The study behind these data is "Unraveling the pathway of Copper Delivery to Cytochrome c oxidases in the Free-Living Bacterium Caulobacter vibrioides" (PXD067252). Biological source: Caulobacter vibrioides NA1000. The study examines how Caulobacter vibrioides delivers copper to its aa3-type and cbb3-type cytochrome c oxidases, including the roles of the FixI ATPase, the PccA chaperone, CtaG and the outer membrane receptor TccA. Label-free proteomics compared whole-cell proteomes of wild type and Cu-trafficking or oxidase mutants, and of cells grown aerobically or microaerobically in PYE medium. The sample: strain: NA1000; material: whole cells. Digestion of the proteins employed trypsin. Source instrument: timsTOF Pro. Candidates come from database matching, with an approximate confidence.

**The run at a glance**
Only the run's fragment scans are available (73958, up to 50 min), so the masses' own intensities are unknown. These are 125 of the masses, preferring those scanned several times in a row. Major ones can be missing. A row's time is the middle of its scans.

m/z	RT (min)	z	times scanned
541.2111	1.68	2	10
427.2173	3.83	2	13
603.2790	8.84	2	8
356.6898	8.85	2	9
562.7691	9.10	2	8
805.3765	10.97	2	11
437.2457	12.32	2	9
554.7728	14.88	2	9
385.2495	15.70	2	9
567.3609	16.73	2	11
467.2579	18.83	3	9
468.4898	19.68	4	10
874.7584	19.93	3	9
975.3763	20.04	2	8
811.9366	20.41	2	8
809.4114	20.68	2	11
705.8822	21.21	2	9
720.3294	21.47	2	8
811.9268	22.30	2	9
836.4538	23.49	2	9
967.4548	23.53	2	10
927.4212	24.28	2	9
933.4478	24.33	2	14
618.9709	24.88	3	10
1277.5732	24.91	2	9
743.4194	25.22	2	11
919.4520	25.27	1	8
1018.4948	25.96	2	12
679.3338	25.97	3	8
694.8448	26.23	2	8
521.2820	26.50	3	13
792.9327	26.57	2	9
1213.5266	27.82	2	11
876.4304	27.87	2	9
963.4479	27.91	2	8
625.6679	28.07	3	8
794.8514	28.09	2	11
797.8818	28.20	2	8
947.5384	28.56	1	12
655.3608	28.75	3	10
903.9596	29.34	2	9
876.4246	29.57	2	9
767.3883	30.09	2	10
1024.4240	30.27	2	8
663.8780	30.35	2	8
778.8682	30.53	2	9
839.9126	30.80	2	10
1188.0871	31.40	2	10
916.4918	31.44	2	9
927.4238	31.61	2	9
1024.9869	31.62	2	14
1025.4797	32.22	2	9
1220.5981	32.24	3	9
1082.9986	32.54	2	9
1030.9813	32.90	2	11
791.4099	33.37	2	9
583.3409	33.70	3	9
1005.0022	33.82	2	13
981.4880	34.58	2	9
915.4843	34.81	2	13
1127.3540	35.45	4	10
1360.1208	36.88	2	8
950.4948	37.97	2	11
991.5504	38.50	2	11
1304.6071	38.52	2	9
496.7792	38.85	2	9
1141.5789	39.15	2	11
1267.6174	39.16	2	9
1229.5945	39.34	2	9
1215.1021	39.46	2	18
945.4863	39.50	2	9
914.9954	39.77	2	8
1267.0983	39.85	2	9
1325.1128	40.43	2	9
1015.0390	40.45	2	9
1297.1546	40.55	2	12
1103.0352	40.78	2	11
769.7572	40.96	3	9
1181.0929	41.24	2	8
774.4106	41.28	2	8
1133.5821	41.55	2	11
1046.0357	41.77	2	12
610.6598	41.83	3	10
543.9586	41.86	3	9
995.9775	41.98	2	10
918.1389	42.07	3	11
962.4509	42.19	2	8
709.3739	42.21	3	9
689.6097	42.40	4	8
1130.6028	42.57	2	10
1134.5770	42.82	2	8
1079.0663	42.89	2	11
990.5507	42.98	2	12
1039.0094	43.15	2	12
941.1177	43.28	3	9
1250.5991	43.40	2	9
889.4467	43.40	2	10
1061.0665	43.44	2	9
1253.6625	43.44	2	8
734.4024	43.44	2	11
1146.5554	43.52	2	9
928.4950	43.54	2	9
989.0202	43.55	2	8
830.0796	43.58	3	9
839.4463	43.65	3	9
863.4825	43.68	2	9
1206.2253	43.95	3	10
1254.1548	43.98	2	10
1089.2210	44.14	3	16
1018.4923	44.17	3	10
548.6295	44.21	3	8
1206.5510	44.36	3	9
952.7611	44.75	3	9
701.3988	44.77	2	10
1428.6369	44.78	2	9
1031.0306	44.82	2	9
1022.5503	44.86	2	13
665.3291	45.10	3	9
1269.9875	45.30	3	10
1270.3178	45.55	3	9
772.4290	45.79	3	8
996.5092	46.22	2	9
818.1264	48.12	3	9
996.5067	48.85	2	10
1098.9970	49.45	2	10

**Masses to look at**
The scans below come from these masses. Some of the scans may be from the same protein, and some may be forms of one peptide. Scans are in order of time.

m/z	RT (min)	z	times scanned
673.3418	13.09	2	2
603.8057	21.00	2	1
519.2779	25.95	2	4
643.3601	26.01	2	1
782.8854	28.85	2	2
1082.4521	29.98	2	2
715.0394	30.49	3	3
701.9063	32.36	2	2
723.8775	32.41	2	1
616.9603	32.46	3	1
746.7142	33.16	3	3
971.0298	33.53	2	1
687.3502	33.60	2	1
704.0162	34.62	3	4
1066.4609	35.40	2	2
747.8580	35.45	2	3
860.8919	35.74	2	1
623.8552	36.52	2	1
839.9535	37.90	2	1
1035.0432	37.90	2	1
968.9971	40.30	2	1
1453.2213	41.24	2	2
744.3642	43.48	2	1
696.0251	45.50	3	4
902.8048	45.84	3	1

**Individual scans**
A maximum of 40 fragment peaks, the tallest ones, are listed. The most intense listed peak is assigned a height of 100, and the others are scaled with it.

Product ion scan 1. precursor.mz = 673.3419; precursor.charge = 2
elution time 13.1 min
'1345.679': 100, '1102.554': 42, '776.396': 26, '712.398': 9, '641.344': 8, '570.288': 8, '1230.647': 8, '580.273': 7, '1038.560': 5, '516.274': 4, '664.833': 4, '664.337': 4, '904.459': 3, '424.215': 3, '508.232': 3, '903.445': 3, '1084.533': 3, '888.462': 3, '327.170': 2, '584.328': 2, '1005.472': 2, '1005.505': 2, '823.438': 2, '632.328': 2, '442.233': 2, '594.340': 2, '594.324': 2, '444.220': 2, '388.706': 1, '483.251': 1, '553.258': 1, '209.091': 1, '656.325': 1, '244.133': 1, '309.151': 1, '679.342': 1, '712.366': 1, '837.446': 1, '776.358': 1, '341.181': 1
Explained peaks:
ion	m/z
y6	580.273
y7 +V	679.342
y8 +P	776.396
y8 2+	388.706
y9 +Q	904.459
y10 +T	1005.505
y11 +P	1102.554
y12 +K	1230.647
b2 +DK	244.133
b3 +P	341.181
b4 +T	442.233
b5 +Q	570.288
b8 +PVA	837.446
y6-CH4SO	516.274
y8-CH4SO	712.398
y9-NH3 2+	444.220
y11-CH4SO	1038.560
y11-H2O	1084.533
b4-H2O	424.215
b5-NH3	553.258
parent-CH4SO 2+	641.344
parent-H2O 2+	664.337
parent-NH3 2+	664.833
parent	1345.679
internal-PTQPVA	594.324
What it could be:
- DKPTQPVAGGM(+15.99)TK	99%
Protein: Multidrug resistance efflux pump (CCNA_02174, A0A0H3CA08)

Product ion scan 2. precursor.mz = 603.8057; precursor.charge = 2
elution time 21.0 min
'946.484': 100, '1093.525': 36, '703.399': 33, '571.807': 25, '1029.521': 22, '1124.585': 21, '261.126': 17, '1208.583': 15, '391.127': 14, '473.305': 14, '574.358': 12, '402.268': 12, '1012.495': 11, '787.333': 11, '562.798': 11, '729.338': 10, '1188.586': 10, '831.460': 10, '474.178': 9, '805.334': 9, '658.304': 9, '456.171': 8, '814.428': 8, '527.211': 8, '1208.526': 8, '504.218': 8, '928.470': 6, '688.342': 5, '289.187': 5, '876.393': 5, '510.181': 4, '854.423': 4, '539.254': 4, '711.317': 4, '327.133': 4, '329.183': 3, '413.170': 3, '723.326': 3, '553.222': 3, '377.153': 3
Explained peaks:
ion	m/z
y3 +AAK	289.187
y4 +L	402.268
y5 +A	473.305
y6 +T	574.358
y7 +E	703.399
y8 +Q	831.460
y9 +D	946.484
y10 +M(+15.99)	1093.525
b2 +LM(+15.99)	261.126
b4 +DQ	504.218
b7 +ETA	805.334
y8-NH3	814.428
y9-H2O	928.470
y10-CH4SO	1029.521
b7-H2O	787.333
b8-CH4SO	854.423
parent-CH4SO 2+	571.807
internal-M(+15.99)DQ	391.127
What it could be:
- LM(+15.99)DQETALAAK	99%
Protein: Conserved hypothetical cytosolic protein (CCNA_01139, A0A0H3C6K4)

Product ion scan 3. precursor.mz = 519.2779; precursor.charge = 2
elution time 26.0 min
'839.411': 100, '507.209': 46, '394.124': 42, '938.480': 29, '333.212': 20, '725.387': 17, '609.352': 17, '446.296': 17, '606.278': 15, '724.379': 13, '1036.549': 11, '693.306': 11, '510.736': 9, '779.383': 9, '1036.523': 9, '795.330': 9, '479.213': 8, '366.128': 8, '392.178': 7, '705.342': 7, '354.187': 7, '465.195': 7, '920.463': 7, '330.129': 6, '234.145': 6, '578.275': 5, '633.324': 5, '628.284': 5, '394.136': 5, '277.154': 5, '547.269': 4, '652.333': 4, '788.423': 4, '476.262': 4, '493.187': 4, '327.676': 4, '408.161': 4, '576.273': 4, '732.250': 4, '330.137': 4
Explained peaks:
ion	m/z
y2 +SK	234.145
y3 +V	333.212
y4 +I	446.296
y5 +Y	609.352
y6 +D	724.379
y7 +D	839.411
y8 +V	938.480
b6	705.342
y8-H2O	920.463
internal-YI	277.154
internal-VDD	330.129
internal-DYI	392.178
internal-DDY	394.124
internal-VDDY	493.187
internal-DDYI	507.209
What it could be:
- VVDDYIVSK	99%
Protein: Conserved hypothetical cytosolic protein (CCNA_01139, A0A0H3C6K4)

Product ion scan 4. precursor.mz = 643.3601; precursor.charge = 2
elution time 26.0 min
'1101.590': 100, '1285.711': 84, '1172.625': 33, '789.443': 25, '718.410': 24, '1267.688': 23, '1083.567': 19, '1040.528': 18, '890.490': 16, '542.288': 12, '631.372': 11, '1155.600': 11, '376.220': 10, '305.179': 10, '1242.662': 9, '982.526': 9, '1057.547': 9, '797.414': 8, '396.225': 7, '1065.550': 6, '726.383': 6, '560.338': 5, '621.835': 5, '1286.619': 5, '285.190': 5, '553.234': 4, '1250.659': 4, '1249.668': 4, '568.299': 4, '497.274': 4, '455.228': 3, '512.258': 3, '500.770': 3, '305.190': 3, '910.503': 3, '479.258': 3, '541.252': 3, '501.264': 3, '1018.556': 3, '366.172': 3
Explained peaks:
ion	m/z
y3 +SAK	305.179
y4 +A	376.220
y6 +AL	560.338
y7 +A	631.372
y8 +S	718.410
y9 +A	789.443
y10 +T	890.490
y11 +Q	1018.556
y12 +T(-18.01)	1101.590
y13 +A	1172.625
b4	396.225
b5 +T	497.274
b6 +A	568.299
b8 +SA	726.383
b9 +A	797.414
b10 +L	910.503
y11-H2O 2+	500.770
y11-NH3 2+	501.264
y12-H2O	1083.567
y12-H2O 2+	542.288
y13-NH3	1155.600
b5-H2O	479.258
parent	1285.711
What it could be:
- LAT(-18.01)QTASAALASAK	85%
- none of these	15%
Protein: Multidrug resistance efflux pump (CCNA_02174, A0A0H3CA08)

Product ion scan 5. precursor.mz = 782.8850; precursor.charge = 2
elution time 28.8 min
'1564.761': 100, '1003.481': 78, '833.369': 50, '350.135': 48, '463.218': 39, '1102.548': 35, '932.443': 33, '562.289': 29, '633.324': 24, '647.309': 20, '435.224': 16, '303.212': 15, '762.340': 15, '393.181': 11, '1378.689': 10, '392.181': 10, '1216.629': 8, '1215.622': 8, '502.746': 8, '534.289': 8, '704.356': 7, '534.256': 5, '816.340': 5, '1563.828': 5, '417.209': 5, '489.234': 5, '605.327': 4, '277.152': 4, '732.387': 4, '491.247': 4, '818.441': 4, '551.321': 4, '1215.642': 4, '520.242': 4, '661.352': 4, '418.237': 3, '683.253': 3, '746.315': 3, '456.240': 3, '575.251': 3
Explained peaks:
ion	m/z
y2 +KR	303.212
y3 +D	418.237
y5 +ND	647.309
y6 +D	762.340
y7 +A	833.369
y8 +V	932.443
y9 +A	1003.481
y10 +V	1102.548
y11 +L	1215.642
y12 +Y	1378.689
b3 +ADY	350.135
b4 +L	463.218
b5 +V	562.289
b6 +A	633.324
b7 +V	732.387
y7-NH3	816.340
a4	435.224
a5	534.289
a6	605.327
parent	1564.761
internal-DYL	392.181
internal-DYLV	491.247
What it could be:
- ADYLVAVADNDDKR	99%
Protein: Carboxymethylenebutenolidase (CCNA_02443, A0A0H3C9S8)

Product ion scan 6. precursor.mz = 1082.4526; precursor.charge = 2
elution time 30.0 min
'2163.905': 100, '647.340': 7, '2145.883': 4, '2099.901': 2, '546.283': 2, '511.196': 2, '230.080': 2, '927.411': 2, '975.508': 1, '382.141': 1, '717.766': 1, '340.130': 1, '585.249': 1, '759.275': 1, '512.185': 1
Explained peaks:
ion	m/z
y4	546.283
y5 +T	647.340
y9	975.508
y17 2+	927.411
b3 +YM(+15.99)A	382.141
b6 +ETM(+15.99)	759.275
parent	2163.905
What it could be:
- YM(+15.99)AETM(+15.99)GDEESGAITEIER	90%
Protein: Conserved hypothetical cytosolic protein (CCNA_01139, A0A0H3C6K4)

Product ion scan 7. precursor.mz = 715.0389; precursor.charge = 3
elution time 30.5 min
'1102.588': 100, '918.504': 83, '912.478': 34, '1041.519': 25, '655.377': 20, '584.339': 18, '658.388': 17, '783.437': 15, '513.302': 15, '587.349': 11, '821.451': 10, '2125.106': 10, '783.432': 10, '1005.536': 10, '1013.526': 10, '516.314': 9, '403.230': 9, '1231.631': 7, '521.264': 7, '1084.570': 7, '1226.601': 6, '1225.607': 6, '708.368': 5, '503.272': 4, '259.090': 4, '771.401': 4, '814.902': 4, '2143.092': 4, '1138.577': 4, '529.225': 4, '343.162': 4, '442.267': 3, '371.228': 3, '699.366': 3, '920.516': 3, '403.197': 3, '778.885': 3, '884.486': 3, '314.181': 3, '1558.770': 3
Explained peaks:
ion	m/z
y4	403.230
y5 +I	516.314
y6 +A	587.349
y7 +A	658.388
y8 +Y	821.451
y9 +P	918.504
y10 +S	1005.536
y10 2+	503.272
y11 +P	1102.588
y12 +E	1231.631
b3 +KLE	371.228
b4 +A	442.267
b5 +A	513.302
b6 +A	584.339
b7 +A	655.377
b8 +Q	783.437
b9 +E	912.478
b10 +E	1041.519
b10 2+	521.264
b11 +P	1138.577
b12 +S	1225.607
b15 2+ +PYA	778.885
y3-H2O	314.181
y11-H2O	1084.570
a9	884.486
a10	1013.526
parent	2143.092
internal-EAAA	343.162
internal-PYAA	403.197
b12 M+1	1226.601
What it could be:
- KLEAAAAQEEPSPYAAIAQGK	99%
Protein: Multidrug resistance efflux pump (CCNA_02174, A0A0H3CA08)

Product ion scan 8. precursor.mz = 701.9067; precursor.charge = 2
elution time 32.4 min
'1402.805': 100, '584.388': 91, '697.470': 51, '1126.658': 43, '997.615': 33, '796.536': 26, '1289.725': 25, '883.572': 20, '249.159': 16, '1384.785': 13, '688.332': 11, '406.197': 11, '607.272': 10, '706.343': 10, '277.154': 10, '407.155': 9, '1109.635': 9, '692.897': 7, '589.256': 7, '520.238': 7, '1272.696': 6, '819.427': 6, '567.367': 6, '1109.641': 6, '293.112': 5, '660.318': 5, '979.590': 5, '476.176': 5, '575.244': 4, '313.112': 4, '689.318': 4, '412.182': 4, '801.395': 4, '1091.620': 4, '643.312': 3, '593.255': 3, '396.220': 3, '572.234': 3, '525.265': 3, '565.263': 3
Explained peaks:
ion	m/z
y5	584.388
y6 +L	697.470
y7 +V	796.536
y8 +S	883.572
y9 +N	997.615
y10 +E	1126.658
y11 +Y	1289.725
b2 +IY	277.154
b3 +E	406.197
b4 +N	520.238
b5 +S	607.272
b6 +V	706.343
b7 +L	819.427
y5-NH3	567.367
y10-NH3	1109.635
y11-NH3	1272.696
b5-H2O	589.256
b6-H2O	688.332
b6-NH3	689.318
a2	249.159
parent-H2O 2+	692.897
parent	1402.805
internal-YE	293.112
internal-YEN	407.155
What it could be:
- IYENSVLPALKR	99%
Protein: Conserved hypothetical cytosolic protein (CCNA_01139, A0A0H3C6K4)

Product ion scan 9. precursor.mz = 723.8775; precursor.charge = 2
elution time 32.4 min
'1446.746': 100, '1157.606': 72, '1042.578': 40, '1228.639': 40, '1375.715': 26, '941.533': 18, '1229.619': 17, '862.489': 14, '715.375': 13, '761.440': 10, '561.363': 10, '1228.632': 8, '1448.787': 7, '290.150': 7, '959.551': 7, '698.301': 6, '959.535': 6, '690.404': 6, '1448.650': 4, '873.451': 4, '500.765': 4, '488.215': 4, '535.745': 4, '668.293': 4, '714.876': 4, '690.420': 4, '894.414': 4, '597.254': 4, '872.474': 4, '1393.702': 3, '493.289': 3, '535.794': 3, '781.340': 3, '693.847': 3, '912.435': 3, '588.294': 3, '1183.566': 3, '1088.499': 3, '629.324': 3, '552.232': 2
Explained peaks:
ion	m/z
y5	561.363
y6 +E	690.404
y7 +A	761.440
y8 +T	862.489
y9 +P	959.535
y10 +T(-18.01)	1042.578
y11 +D	1157.606
y12 +A	1228.639
y13 +F	1375.715
b3 +AFA	290.150
b5 +DT(-18.01)	488.215
b11	1088.499
y9-H2O	941.533
b12-H2O	1183.566
parent-H2O 2+	714.876
parent	1446.746
What it could be:
- AFADT(-18.01)PTAETTLVK	85%
- none of these	15%
Protein: Conserved hypothetical cytosolic protein (CCNA_01139, A0A0H3C6K4)

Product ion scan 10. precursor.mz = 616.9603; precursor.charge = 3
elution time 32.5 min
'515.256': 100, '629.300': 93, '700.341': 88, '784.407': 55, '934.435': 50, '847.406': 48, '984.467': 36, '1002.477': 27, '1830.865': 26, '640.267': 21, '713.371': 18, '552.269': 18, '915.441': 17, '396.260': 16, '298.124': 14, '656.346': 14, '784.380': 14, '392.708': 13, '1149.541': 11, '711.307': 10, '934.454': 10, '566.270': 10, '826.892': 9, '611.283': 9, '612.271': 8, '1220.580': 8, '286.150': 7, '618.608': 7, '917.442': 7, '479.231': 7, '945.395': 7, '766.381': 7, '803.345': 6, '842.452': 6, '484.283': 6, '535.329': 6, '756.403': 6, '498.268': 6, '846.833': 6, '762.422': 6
Explained peaks:
ion	m/z
y4	515.256
y5 +N	629.300
y6 +A	700.341
y7 +F	847.406
y8 +S	934.435
b4	396.260
b6 +ME	656.346
b7 +G	713.371
b8 +A	784.407
b8 2+	392.708
b9 +M	915.441
b10 +S	1002.477
b11 +F	1149.541
b12 +A	1220.580
y5-NH3	612.271
b8-H2O	766.381
b10-H2O	984.467
b11-H2O 2+	566.270
a8	756.403
parent-NH3 3+	611.283
What it could be:
- KAPVMEGAMSFANPQDR	99%
Protein: Carboxymethylenebutenolidase (CCNA_02443, A0A0H3C9S8)

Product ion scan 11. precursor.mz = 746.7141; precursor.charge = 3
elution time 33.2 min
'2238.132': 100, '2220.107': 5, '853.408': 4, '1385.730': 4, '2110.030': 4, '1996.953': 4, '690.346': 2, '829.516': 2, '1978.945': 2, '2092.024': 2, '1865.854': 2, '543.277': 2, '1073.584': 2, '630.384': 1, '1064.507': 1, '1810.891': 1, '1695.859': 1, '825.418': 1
Explained peaks:
ion	m/z
y5	630.384
y7 +AK	829.516
y9 +DE	1073.584
y12 +PNT	1385.730
y14 +FY	1695.859
y15 +D	1810.891
y17 +GE	1996.953
y18 +L	2110.030
b5	543.277
b6 +F	690.346
b7 +Y	853.408
b9 +PN	1064.507
b16	1865.854
b17 +L	1978.945
b18 +I	2092.024
a7	825.418
parent	2238.132
What it could be:
- KLGEDFYPNTDEAKEQLIK	99%
Protein: Conserved hypothetical cytosolic protein (CCNA_01139, A0A0H3C6K4)

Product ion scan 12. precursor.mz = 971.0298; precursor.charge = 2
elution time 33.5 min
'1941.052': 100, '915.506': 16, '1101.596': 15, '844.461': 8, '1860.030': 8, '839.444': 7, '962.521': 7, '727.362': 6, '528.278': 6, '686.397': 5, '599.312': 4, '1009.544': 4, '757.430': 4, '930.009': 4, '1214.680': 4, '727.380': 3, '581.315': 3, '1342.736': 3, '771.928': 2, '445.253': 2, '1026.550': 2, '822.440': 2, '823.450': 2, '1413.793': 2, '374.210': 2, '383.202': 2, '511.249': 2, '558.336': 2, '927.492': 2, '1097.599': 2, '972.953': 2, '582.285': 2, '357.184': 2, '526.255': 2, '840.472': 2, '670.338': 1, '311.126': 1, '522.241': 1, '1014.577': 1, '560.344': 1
Explained peaks:
ion	m/z
y3 +QAR	374.210
y4 +A	445.253
y5 +L	558.336
y6 +Q	686.397
y7 +A	757.430
y8 +S	844.461
y9 +A	915.506
y10 +V	1014.577
y11 +S	1101.596
y12 +I	1214.680
y13 +Q	1342.736
y14 +A	1413.793
b5	528.278
b6 +A	599.312
b7 +Q	727.380
b8 +I	840.472
b9 +S	927.492
b10 +V	1026.550
b11 +A	1097.599
y3-NH3	357.184
b5-NH3	511.249
b6-H2O	581.315
b6-NH3	582.285
b8-H2O	822.440
b10-NH3	1009.544
parent-NH3 2+	962.521
parent	1941.052
b8-H2O M+1	823.450
What it could be:
- IGTQQAQISVASAQLAQAR	99%
Protein: Multidrug resistance efflux pump (CCNA_02174, A0A0H3CA08)

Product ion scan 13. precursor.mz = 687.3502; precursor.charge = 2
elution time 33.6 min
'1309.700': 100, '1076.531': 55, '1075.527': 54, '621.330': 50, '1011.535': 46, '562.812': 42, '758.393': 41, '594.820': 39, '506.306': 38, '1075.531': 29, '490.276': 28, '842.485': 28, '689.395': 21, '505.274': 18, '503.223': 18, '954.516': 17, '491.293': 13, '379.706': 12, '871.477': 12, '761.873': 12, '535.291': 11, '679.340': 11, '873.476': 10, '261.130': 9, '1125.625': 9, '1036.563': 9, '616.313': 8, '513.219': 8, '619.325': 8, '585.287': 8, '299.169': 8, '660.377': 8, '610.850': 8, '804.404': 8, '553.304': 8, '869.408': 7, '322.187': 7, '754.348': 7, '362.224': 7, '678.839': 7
Explained peaks:
ion	m/z
y2 +FR	322.187
y4 +AL	506.306
y5 +D	621.330
y6 +H	758.393
y6 2+	379.706
y7 +L	871.477
y9 +GM(+15.99)	1075.531
y10 2+ +I	594.820
b3 +GQI	299.169
b5 +GM(+15.99)	503.223
b6 +L	616.313
y8-CH4SO	954.516
y9-CH4SO	1011.535
y10-CH4SO 2+	562.812
parent-NH3 2+	678.839
parent-NH3 2+ M+1	679.340
What it could be:
- GQIGM(+15.99)LHDALFR	99%
Protein: Conserved hypothetical cytosolic protein (CCNA_01139, A0A0H3C6K4)

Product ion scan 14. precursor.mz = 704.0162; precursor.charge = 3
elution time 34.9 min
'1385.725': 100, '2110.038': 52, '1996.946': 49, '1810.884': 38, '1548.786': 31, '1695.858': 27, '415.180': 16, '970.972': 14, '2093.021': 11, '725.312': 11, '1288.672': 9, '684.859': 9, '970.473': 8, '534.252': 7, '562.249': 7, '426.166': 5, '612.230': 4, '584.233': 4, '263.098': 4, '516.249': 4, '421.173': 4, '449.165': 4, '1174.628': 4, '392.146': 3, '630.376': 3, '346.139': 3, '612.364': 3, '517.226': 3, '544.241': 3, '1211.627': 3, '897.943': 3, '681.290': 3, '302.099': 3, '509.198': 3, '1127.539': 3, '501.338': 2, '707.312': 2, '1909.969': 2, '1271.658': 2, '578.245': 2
Against scan 11, this peptide measures about 128.09 Da lighter. Shared peaks include scan 11's y5, y12, y14, y15 and y17. Shifted by that mass: scan 11's b5 to 415.180 (b4 here), b6 to 562.249 (b5 here), b7 to 725.312 (b6 here).
Explained peaks:
ion	m/z
y4	501.338
y5 +E	630.376
y10	1174.628
y11 +N	1288.672
y12 +P	1385.725
y13 +Y	1548.786
y14 +F	1695.858
y15 +D	1810.884
y16 2+ +E	970.473
y17 +G	1996.946
b4	415.180
b5 +F	562.249
b6 +Y	725.312
y12-NH3 2+	684.859
b5-H2O	544.241
a5	534.252
parent	2110.038
internal-GED	302.099
internal-EDF	392.146
internal-DFY	426.166
internal-GEDF	449.165
y16 2+ M+1	970.972
What it could be:
- LGEDFYPNTDEAKEQLIK	99%
Protein: Conserved hypothetical cytosolic protein (CCNA_01139, A0A0H3C6K4)

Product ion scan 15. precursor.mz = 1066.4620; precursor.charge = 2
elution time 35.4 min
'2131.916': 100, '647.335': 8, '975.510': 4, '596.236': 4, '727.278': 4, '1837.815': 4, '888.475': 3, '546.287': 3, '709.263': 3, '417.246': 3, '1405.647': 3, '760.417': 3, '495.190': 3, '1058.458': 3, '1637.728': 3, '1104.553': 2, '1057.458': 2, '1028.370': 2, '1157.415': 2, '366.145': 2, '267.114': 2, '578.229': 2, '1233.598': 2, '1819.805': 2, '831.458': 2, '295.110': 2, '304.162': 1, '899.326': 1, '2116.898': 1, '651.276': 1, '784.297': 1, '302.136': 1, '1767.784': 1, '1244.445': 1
Relative to scan 6, this peptide measures about 31.98 Da lighter. Shared peaks include scan 6's y4, y5 and y9. Shifted by that mass: scan 6's b6 to 727.278.
Explained peaks:
ion	m/z
y2 +ER	304.162
y3 +I	417.246
y4 +E	546.287
y5 +T	647.335
y6 +I	760.417
y7 +A	831.458
y8 +G	888.475
y9 +S	975.510
y10 +E	1104.553
y11 +E	1233.598
y13 +GD	1405.647
y15 +TM	1637.728
y17 +AE	1837.815
b2 +YM	295.110
b3 +A	366.145
b4 +E	495.190
b5 +T	596.236
b6 +M	727.278
b7 +G	784.297
b8 +D	899.326
b9 +E	1028.370
b10 +E	1157.415
b11 +S	1244.445
y17-H2O	1819.805
b5-H2O	578.229
b6-H2O	709.263
a2	267.114
parent-H2O 2+	1057.458
parent	2131.916
internal-AET	302.136
What it could be:
- YMAETMGDEESGAITEIER	99%
Protein: Conserved hypothetical cytosolic protein (CCNA_01139, A0A0H3C6K4)

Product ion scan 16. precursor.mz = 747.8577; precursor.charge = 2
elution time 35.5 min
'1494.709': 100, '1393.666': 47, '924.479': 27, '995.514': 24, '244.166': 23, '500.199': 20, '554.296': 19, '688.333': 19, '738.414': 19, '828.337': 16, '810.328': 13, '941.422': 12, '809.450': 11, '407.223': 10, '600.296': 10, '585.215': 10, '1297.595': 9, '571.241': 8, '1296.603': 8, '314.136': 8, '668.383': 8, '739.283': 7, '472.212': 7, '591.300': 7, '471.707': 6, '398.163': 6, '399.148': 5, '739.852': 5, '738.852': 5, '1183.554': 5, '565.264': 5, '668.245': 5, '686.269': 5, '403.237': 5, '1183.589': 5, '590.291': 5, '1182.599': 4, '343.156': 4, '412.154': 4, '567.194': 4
Explained peaks:
ion	m/z
y2 +PK	244.166
y3 +Y	407.223
y4 +F	554.296
y6 +AL	738.414
y7 +A	809.450
y8 +D	924.479
y9 +A	995.514
y11 2+ +GE	591.300
y12 +D	1296.603
y13 +P	1393.666
b3 +TPD	314.136
b5 +GE	500.199
b6 +A	571.241
b7 +D	686.269
b9 +AA	828.337
b10 +L	941.422
y13-H2O 2+	688.333
b7-H2O	668.245
b8-H2O	739.283
b9-H2O	810.328
parent-H2O 2+	738.852
parent	1494.709
internal-PDGE	399.148
internal-AALF	403.237
internal-PDGEAD	585.215
y12 M+1	1297.595
What it could be:
- TPDGEADAALFYPK	99%
Protein: Carboxymethylenebutenolidase (CCNA_02443, A0A0H3C9S8)

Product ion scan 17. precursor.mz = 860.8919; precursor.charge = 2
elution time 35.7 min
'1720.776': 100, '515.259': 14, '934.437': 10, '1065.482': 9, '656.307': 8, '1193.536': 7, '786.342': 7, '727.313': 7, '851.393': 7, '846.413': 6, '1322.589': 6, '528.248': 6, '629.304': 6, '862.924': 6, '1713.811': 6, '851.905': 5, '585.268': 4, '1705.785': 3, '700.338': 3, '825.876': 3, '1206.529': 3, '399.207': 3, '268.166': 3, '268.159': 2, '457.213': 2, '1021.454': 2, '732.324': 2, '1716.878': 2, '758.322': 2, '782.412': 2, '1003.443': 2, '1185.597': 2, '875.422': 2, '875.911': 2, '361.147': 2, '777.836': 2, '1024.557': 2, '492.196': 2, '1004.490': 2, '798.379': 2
Relative to scan 10, the neutral mass is about 128.09 Da lighter. The peaks in common include scan 10's y4, y5, y6 and y8. Shifted by that mass: that scan's b4 to 268.166 (b3 here), b6 to 528.248 (b5 here), b7 to 585.268 (b6 here), b8 to 656.307 (b7 here), b11 to 1021.454 (b10 here).
Explained peaks:
ion	m/z
y4	515.259
y5 +N	629.304
y6 +A	700.338
y8 +SF	934.437
y9 +M	1065.482
y11 +GA	1193.536
y12 +E	1322.589
y13 2+ +M	727.313
b3 +APV	268.166
b4 +M	399.207
b5 +E	528.248
b6 +G	585.268
b7 +A	656.307
b10 +MSF	1021.454
b12 +AN	1206.529
b10-H2O	1003.443
parent	1720.776
internal-PVME	457.213
What it could be:
- APVMEGAMSFANPQDR	99%
Protein: Carboxymethylenebutenolidase (CCNA_02443, A0A0H3C9S8)

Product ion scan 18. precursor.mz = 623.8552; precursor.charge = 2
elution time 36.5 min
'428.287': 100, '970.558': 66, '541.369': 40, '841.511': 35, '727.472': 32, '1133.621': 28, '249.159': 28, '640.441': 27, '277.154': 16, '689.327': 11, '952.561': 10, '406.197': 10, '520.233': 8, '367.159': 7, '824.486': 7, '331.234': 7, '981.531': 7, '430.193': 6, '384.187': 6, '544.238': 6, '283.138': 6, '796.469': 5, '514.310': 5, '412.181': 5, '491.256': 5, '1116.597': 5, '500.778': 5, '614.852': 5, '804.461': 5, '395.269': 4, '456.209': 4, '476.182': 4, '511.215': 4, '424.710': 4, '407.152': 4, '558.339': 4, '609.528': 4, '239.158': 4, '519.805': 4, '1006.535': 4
Compared with scan 8, the neutral mass is about 156.10 Da lighter. Recurring here: scan 8's b2 and b3. Moved by the same mass: scan 8's y5 to 428.287 (y4 here), y6 to 541.369 (y5 here), y7 to 640.441 (y6 here), y8 to 727.472 (y7 here), y9 to 841.511 (y8 here).
Explained peaks:
ion	m/z
y3 +ALK	331.234
y4 +P	428.287
y5 +L	541.369
y6 +V	640.441
y7 +S	727.472
y8 +N	841.511
y9 +E	970.558
y10 +Y	1133.621
b2 +IY	277.154
b3 +E	406.197
y8-NH3	824.486
y10-NH3	1116.597
a2	249.159
parent-H2O 2+	614.852
internal-ENSV	430.193
What it could be:
- IYENSVLPALK	99%
Protein: Conserved hypothetical cytosolic protein (CCNA_01139, A0A0H3C6K4)

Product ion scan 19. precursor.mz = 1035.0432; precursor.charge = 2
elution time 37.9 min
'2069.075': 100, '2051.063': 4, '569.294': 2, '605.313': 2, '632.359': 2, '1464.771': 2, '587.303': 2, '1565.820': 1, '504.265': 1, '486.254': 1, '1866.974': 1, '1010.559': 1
Explained peaks:
ion	m/z
y6	632.359
y9 +HQL	1010.559
y13	1464.771
y14 +T	1565.820
y17 +STL	1866.974
b5	504.265
b6 +T	605.313
b5-H2O	486.254
b6-H2O	587.303
parent	2069.075
What it could be:
- TTSTLTPDEIHQLGLDTVK	90%
Protein: Conserved hypothetical cytosolic protein (CCNA_01139, A0A0H3C6K4)

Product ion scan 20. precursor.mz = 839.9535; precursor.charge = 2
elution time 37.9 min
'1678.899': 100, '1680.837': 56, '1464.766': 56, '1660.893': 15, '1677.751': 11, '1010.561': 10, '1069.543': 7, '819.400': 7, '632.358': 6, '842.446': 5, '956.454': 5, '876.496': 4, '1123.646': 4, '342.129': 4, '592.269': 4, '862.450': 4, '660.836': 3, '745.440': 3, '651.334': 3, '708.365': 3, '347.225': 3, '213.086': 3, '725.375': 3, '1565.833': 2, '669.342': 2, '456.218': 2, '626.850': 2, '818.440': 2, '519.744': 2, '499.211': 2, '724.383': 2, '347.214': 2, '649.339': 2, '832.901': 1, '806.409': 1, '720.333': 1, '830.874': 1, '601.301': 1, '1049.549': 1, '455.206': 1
Relative to scan 19, this peptide measures about 390.18 Da lighter. The peaks in common include that scan's y6, y9, y13 and y14.
Explained peaks:
ion	m/z
y3 +TVK	347.225
y6 +GLD	632.358
y7 +L	745.440
y9 +HQ	1010.561
y10 +I	1123.646
y11 2+ +E	626.850
y13 +PD	1464.766
y14 +T	1565.833
b6	669.342
b7 +H	806.409
y13-NH3 2+	724.383
b6-H2O	651.334
b13-H2O 2+	708.365
parent	1678.899
internal-PDE	342.129
internal-PDEIH	592.269
internal-PDEIHQ	720.333
What it could be:
- LTPDEIHQLGLDTVK	99%
Protein: Conserved hypothetical cytosolic protein (CCNA_01139, A0A0H3C6K4)

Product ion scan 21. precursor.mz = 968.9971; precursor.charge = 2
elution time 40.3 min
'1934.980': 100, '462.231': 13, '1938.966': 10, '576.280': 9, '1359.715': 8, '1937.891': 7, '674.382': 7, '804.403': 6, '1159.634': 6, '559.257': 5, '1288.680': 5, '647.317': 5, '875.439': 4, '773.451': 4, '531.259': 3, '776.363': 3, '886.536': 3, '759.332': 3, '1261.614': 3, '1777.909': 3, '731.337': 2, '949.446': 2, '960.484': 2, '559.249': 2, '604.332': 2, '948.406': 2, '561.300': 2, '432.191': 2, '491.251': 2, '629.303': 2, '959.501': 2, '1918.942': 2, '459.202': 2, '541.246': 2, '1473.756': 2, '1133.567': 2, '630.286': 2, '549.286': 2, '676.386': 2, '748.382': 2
Explained peaks: -
What it could be: no reliable match
A peptide near this m/z would explain some peaks: TGFGNVAEGDTLVLVGETR [z=2] - y4 462.231, y5 561.300, b6 576.280, b7 647.317, y6 674.382, y7 773.451, y8 886.536, b10 948.406, y11 1159.634, b13 1261.614, y12 1288.680, y13 1359.715, b15 1473.756

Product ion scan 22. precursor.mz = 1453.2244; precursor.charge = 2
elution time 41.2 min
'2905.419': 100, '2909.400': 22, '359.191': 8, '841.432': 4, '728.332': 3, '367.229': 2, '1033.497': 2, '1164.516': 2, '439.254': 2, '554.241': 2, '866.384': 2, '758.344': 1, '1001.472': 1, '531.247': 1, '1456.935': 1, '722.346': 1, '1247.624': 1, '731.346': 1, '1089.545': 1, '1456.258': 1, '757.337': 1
Explained peaks:
ion	m/z
y3 +PDK	359.191
y5 +GD	531.247
y7 +PE	757.337
y20 2+	1089.545
b7	728.332
b8 +I	841.432
parent	2905.419
What it could be:
- AEIVEADIPNVTIGQEVEIQPEGDPDK	60%
- none of these	40%
Protein: Multidrug resistance efflux pump (CCNA_02174, A0A0H3CA08), if the peptide is right

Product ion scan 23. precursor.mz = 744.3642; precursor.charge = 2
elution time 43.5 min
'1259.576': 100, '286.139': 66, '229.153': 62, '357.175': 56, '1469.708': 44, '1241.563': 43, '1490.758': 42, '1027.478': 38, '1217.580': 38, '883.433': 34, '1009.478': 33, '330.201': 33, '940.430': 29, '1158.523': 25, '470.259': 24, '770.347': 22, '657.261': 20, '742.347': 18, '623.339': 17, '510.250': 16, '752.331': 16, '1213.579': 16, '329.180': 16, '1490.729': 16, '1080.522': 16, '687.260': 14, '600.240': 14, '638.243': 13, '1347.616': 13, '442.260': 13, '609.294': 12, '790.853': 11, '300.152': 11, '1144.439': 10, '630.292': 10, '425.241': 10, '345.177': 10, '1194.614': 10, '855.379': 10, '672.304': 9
Explained peaks:
ion	m/z
y2 +PL	229.153
y3 +T	330.201
b5	600.240
b6 +G	657.261
b7 +L	770.347
b8 +L	883.433
b10 +SG	1027.478
b11 +M	1158.523
b12 +T	1259.576
b12 2+	630.292
b7-H2O	752.331
b10-H2O	1009.478
b12-H2O	1241.563
a7	742.347
internal-DAGL	357.175
What it could be:
- EFHDAGLLSGMTPL	99%
Protein: Conserved hypothetical cytosolic protein (CCNA_01139, A0A0H3C6K4)

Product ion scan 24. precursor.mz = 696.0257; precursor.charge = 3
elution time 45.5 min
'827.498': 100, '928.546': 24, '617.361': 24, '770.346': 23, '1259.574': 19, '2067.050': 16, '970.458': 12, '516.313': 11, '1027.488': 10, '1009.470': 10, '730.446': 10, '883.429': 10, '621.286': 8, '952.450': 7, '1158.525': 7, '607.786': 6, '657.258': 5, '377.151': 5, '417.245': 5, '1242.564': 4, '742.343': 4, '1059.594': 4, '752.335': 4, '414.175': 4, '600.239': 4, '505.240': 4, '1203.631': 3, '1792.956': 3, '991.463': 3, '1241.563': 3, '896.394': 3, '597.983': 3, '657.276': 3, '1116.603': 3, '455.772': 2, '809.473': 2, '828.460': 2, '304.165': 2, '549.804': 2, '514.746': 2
Against scan 23, the neutral mass is about 598.34 Da heavier. Shared peaks include that scan's b5, b6, b7, b8, b10, b11 and b12. Moved by the same mass: scan 23's y2 to 827.498 (y7 here), y3 to 928.546 (y8 here).
Explained peaks:
ion	m/z
y2 +ER	304.165
y3 +L	417.245
y4 +V	516.313
y5 +T	617.361
y6 +L	730.446
y7 +P	827.498
y8 +T	928.546
y9 +M	1059.594
y10 +G	1116.603
y11 +S	1203.631
b3 +EFH	414.175
b5 +DA	600.239
b6 +G	657.258
b7 +L	770.346
b8 +L	883.429
b9 +S	970.458
b10 +G	1027.488
b11 +M	1158.525
b12 +T	1259.574
y8-H2O 2+	455.772
y10-H2O 2+	549.804
b7-H2O	752.335
b9-H2O	952.450
b10-H2O	1009.470
b10-H2O 2+	505.240
b12-H2O	1241.563
b12-H2O 2+	621.286
internal-SGMT	377.151
What it could be:
- EFHDAGLLSGMTPLTVLER	99%
Protein: Conserved hypothetical cytosolic protein (CCNA_01139, A0A0H3C6K4)

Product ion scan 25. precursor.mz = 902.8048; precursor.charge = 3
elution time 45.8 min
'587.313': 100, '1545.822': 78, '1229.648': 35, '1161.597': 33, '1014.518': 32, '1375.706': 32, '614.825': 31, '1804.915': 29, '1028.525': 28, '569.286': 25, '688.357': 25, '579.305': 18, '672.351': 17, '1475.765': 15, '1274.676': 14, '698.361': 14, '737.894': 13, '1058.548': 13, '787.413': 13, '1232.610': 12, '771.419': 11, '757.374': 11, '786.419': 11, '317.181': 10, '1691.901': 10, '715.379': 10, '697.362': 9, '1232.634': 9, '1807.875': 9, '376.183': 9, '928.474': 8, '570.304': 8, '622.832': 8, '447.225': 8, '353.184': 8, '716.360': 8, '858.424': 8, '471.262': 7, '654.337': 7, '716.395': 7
Explained peaks:
ion	m/z
y5	587.313
y6 +Q	715.379
y7 +A	786.419
y9 +LD	1014.518
y10 +F	1161.597
y11 +A	1232.634
b7	672.351
b8 +V	771.419
b11 +TDA	1058.548
b14 +VAF	1375.706
b16 +VA	1545.822
y6-H2O	697.362
b7-H2O	654.337
internal-AFLD	447.225
What it could be:
- TVTPTTAVTDAVAFVAFLDAQPQTNK	90%
Protein: Carboxymethylenebutenolidase (CCNA_02443, A0A0H3C9S8)

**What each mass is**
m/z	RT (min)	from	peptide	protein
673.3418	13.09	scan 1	DKPTQPVAGGM(+15.99)TK	Multidrug resistance efflux pump (A0A0H3CA08)
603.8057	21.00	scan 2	LM(+15.99)DQETALAAK	Conserved hypothetical cytosolic protein (A0A0H3C6K4)
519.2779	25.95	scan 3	VVDDYIVSK	Conserved hypothetical cytosolic protein (A0A0H3C6K4)
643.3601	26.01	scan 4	LAT(-18.01)QTASAALASAK	Multidrug resistance efflux pump (A0A0H3CA08)
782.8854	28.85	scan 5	ADYLVAVADNDDKR	Carboxymethylenebutenolidase (A0A0H3C9S8)
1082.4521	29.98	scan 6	YM(+15.99)AETM(+15.99)GDEESGAITEIER	Conserved hypothetical cytosolic protein (A0A0H3C6K4)
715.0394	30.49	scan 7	KLEAAAAQEEPSPYAAIAQGK	Multidrug resistance efflux pump (A0A0H3CA08)
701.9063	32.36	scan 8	IYENSVLPALKR	Conserved hypothetical cytosolic protein (A0A0H3C6K4)
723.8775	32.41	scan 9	AFADT(-18.01)PTAETTLVK	Conserved hypothetical cytosolic protein (A0A0H3C6K4)
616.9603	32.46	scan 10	KAPVMEGAMSFANPQDR	Carboxymethylenebutenolidase (A0A0H3C9S8)
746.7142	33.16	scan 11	KLGEDFYPNTDEAKEQLIK	Conserved hypothetical cytosolic protein (A0A0H3C6K4)
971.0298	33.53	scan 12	IGTQQAQISVASAQLAQAR	Multidrug resistance efflux pump (A0A0H3CA08)
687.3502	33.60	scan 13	GQIGM(+15.99)LHDALFR	Conserved hypothetical cytosolic protein (A0A0H3C6K4)
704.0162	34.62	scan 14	LGEDFYPNTDEAKEQLIK	Conserved hypothetical cytosolic protein (A0A0H3C6K4)
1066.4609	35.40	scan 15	YMAETMGDEESGAITEIER	Conserved hypothetical cytosolic protein (A0A0H3C6K4)
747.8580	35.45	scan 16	TPDGEADAALFYPK	Carboxymethylenebutenolidase (A0A0H3C9S8)
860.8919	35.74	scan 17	APVMEGAMSFANPQDR	Carboxymethylenebutenolidase (A0A0H3C9S8)
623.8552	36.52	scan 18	IYENSVLPALK	Conserved hypothetical cytosolic protein (A0A0H3C6K4)
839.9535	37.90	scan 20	LTPDEIHQLGLDTVK	Conserved hypothetical cytosolic protein (A0A0H3C6K4)
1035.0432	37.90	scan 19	TTSTLTPDEIHQLGLDTVK	Conserved hypothetical cytosolic protein (A0A0H3C6K4)
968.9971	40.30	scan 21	not assigned	-
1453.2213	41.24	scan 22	AEIVEADIPNVTIGQEVEIQPEGDPDK (uncertain)	Multidrug resistance efflux pump (A0A0H3CA08), if the peptide is right
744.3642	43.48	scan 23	EFHDAGLLSGMTPL	Conserved hypothetical cytosolic protein (A0A0H3C6K4)
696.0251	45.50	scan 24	EFHDAGLLSGMTPLTVLER	Conserved hypothetical cytosolic protein (A0A0H3C6K4)
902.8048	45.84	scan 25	TVTPTTAVTDAVAFVAFLDAQPQTNK	Carboxymethylenebutenolidase (A0A0H3C9S8)

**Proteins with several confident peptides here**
- Scans 1, 4, 7 and 12: 4 peptides of Multidrug resistance efflux pump (CCNA_02174, A0A0H3CA08). These scans cover residues 37-57, 102-115, 163-181 and 320-332 of its 334 residues. Scan 22 may belong here too.
- Scans 2, 3, 6, 8, 9, 11, 13, 14, 15, 18, 19, 20, 23 and 24: 13 peptides of Conserved hypothetical cytosolic protein (CCNA_01139, A0A0H3C6K4). These scans cover residues 179-189, 211-224, 246-257, 293-311, 337-355, 487-498, 521-539 and 576-603 of its 607 residues.
- Scans 5, 10, 16, 17 and 25: 5 peptides of Carboxymethylenebutenolidase (CCNA_02443, A0A0H3C9S8). These scans cover residues 50-63, 109-125, 134-159 and 214-227 of its 286 residues.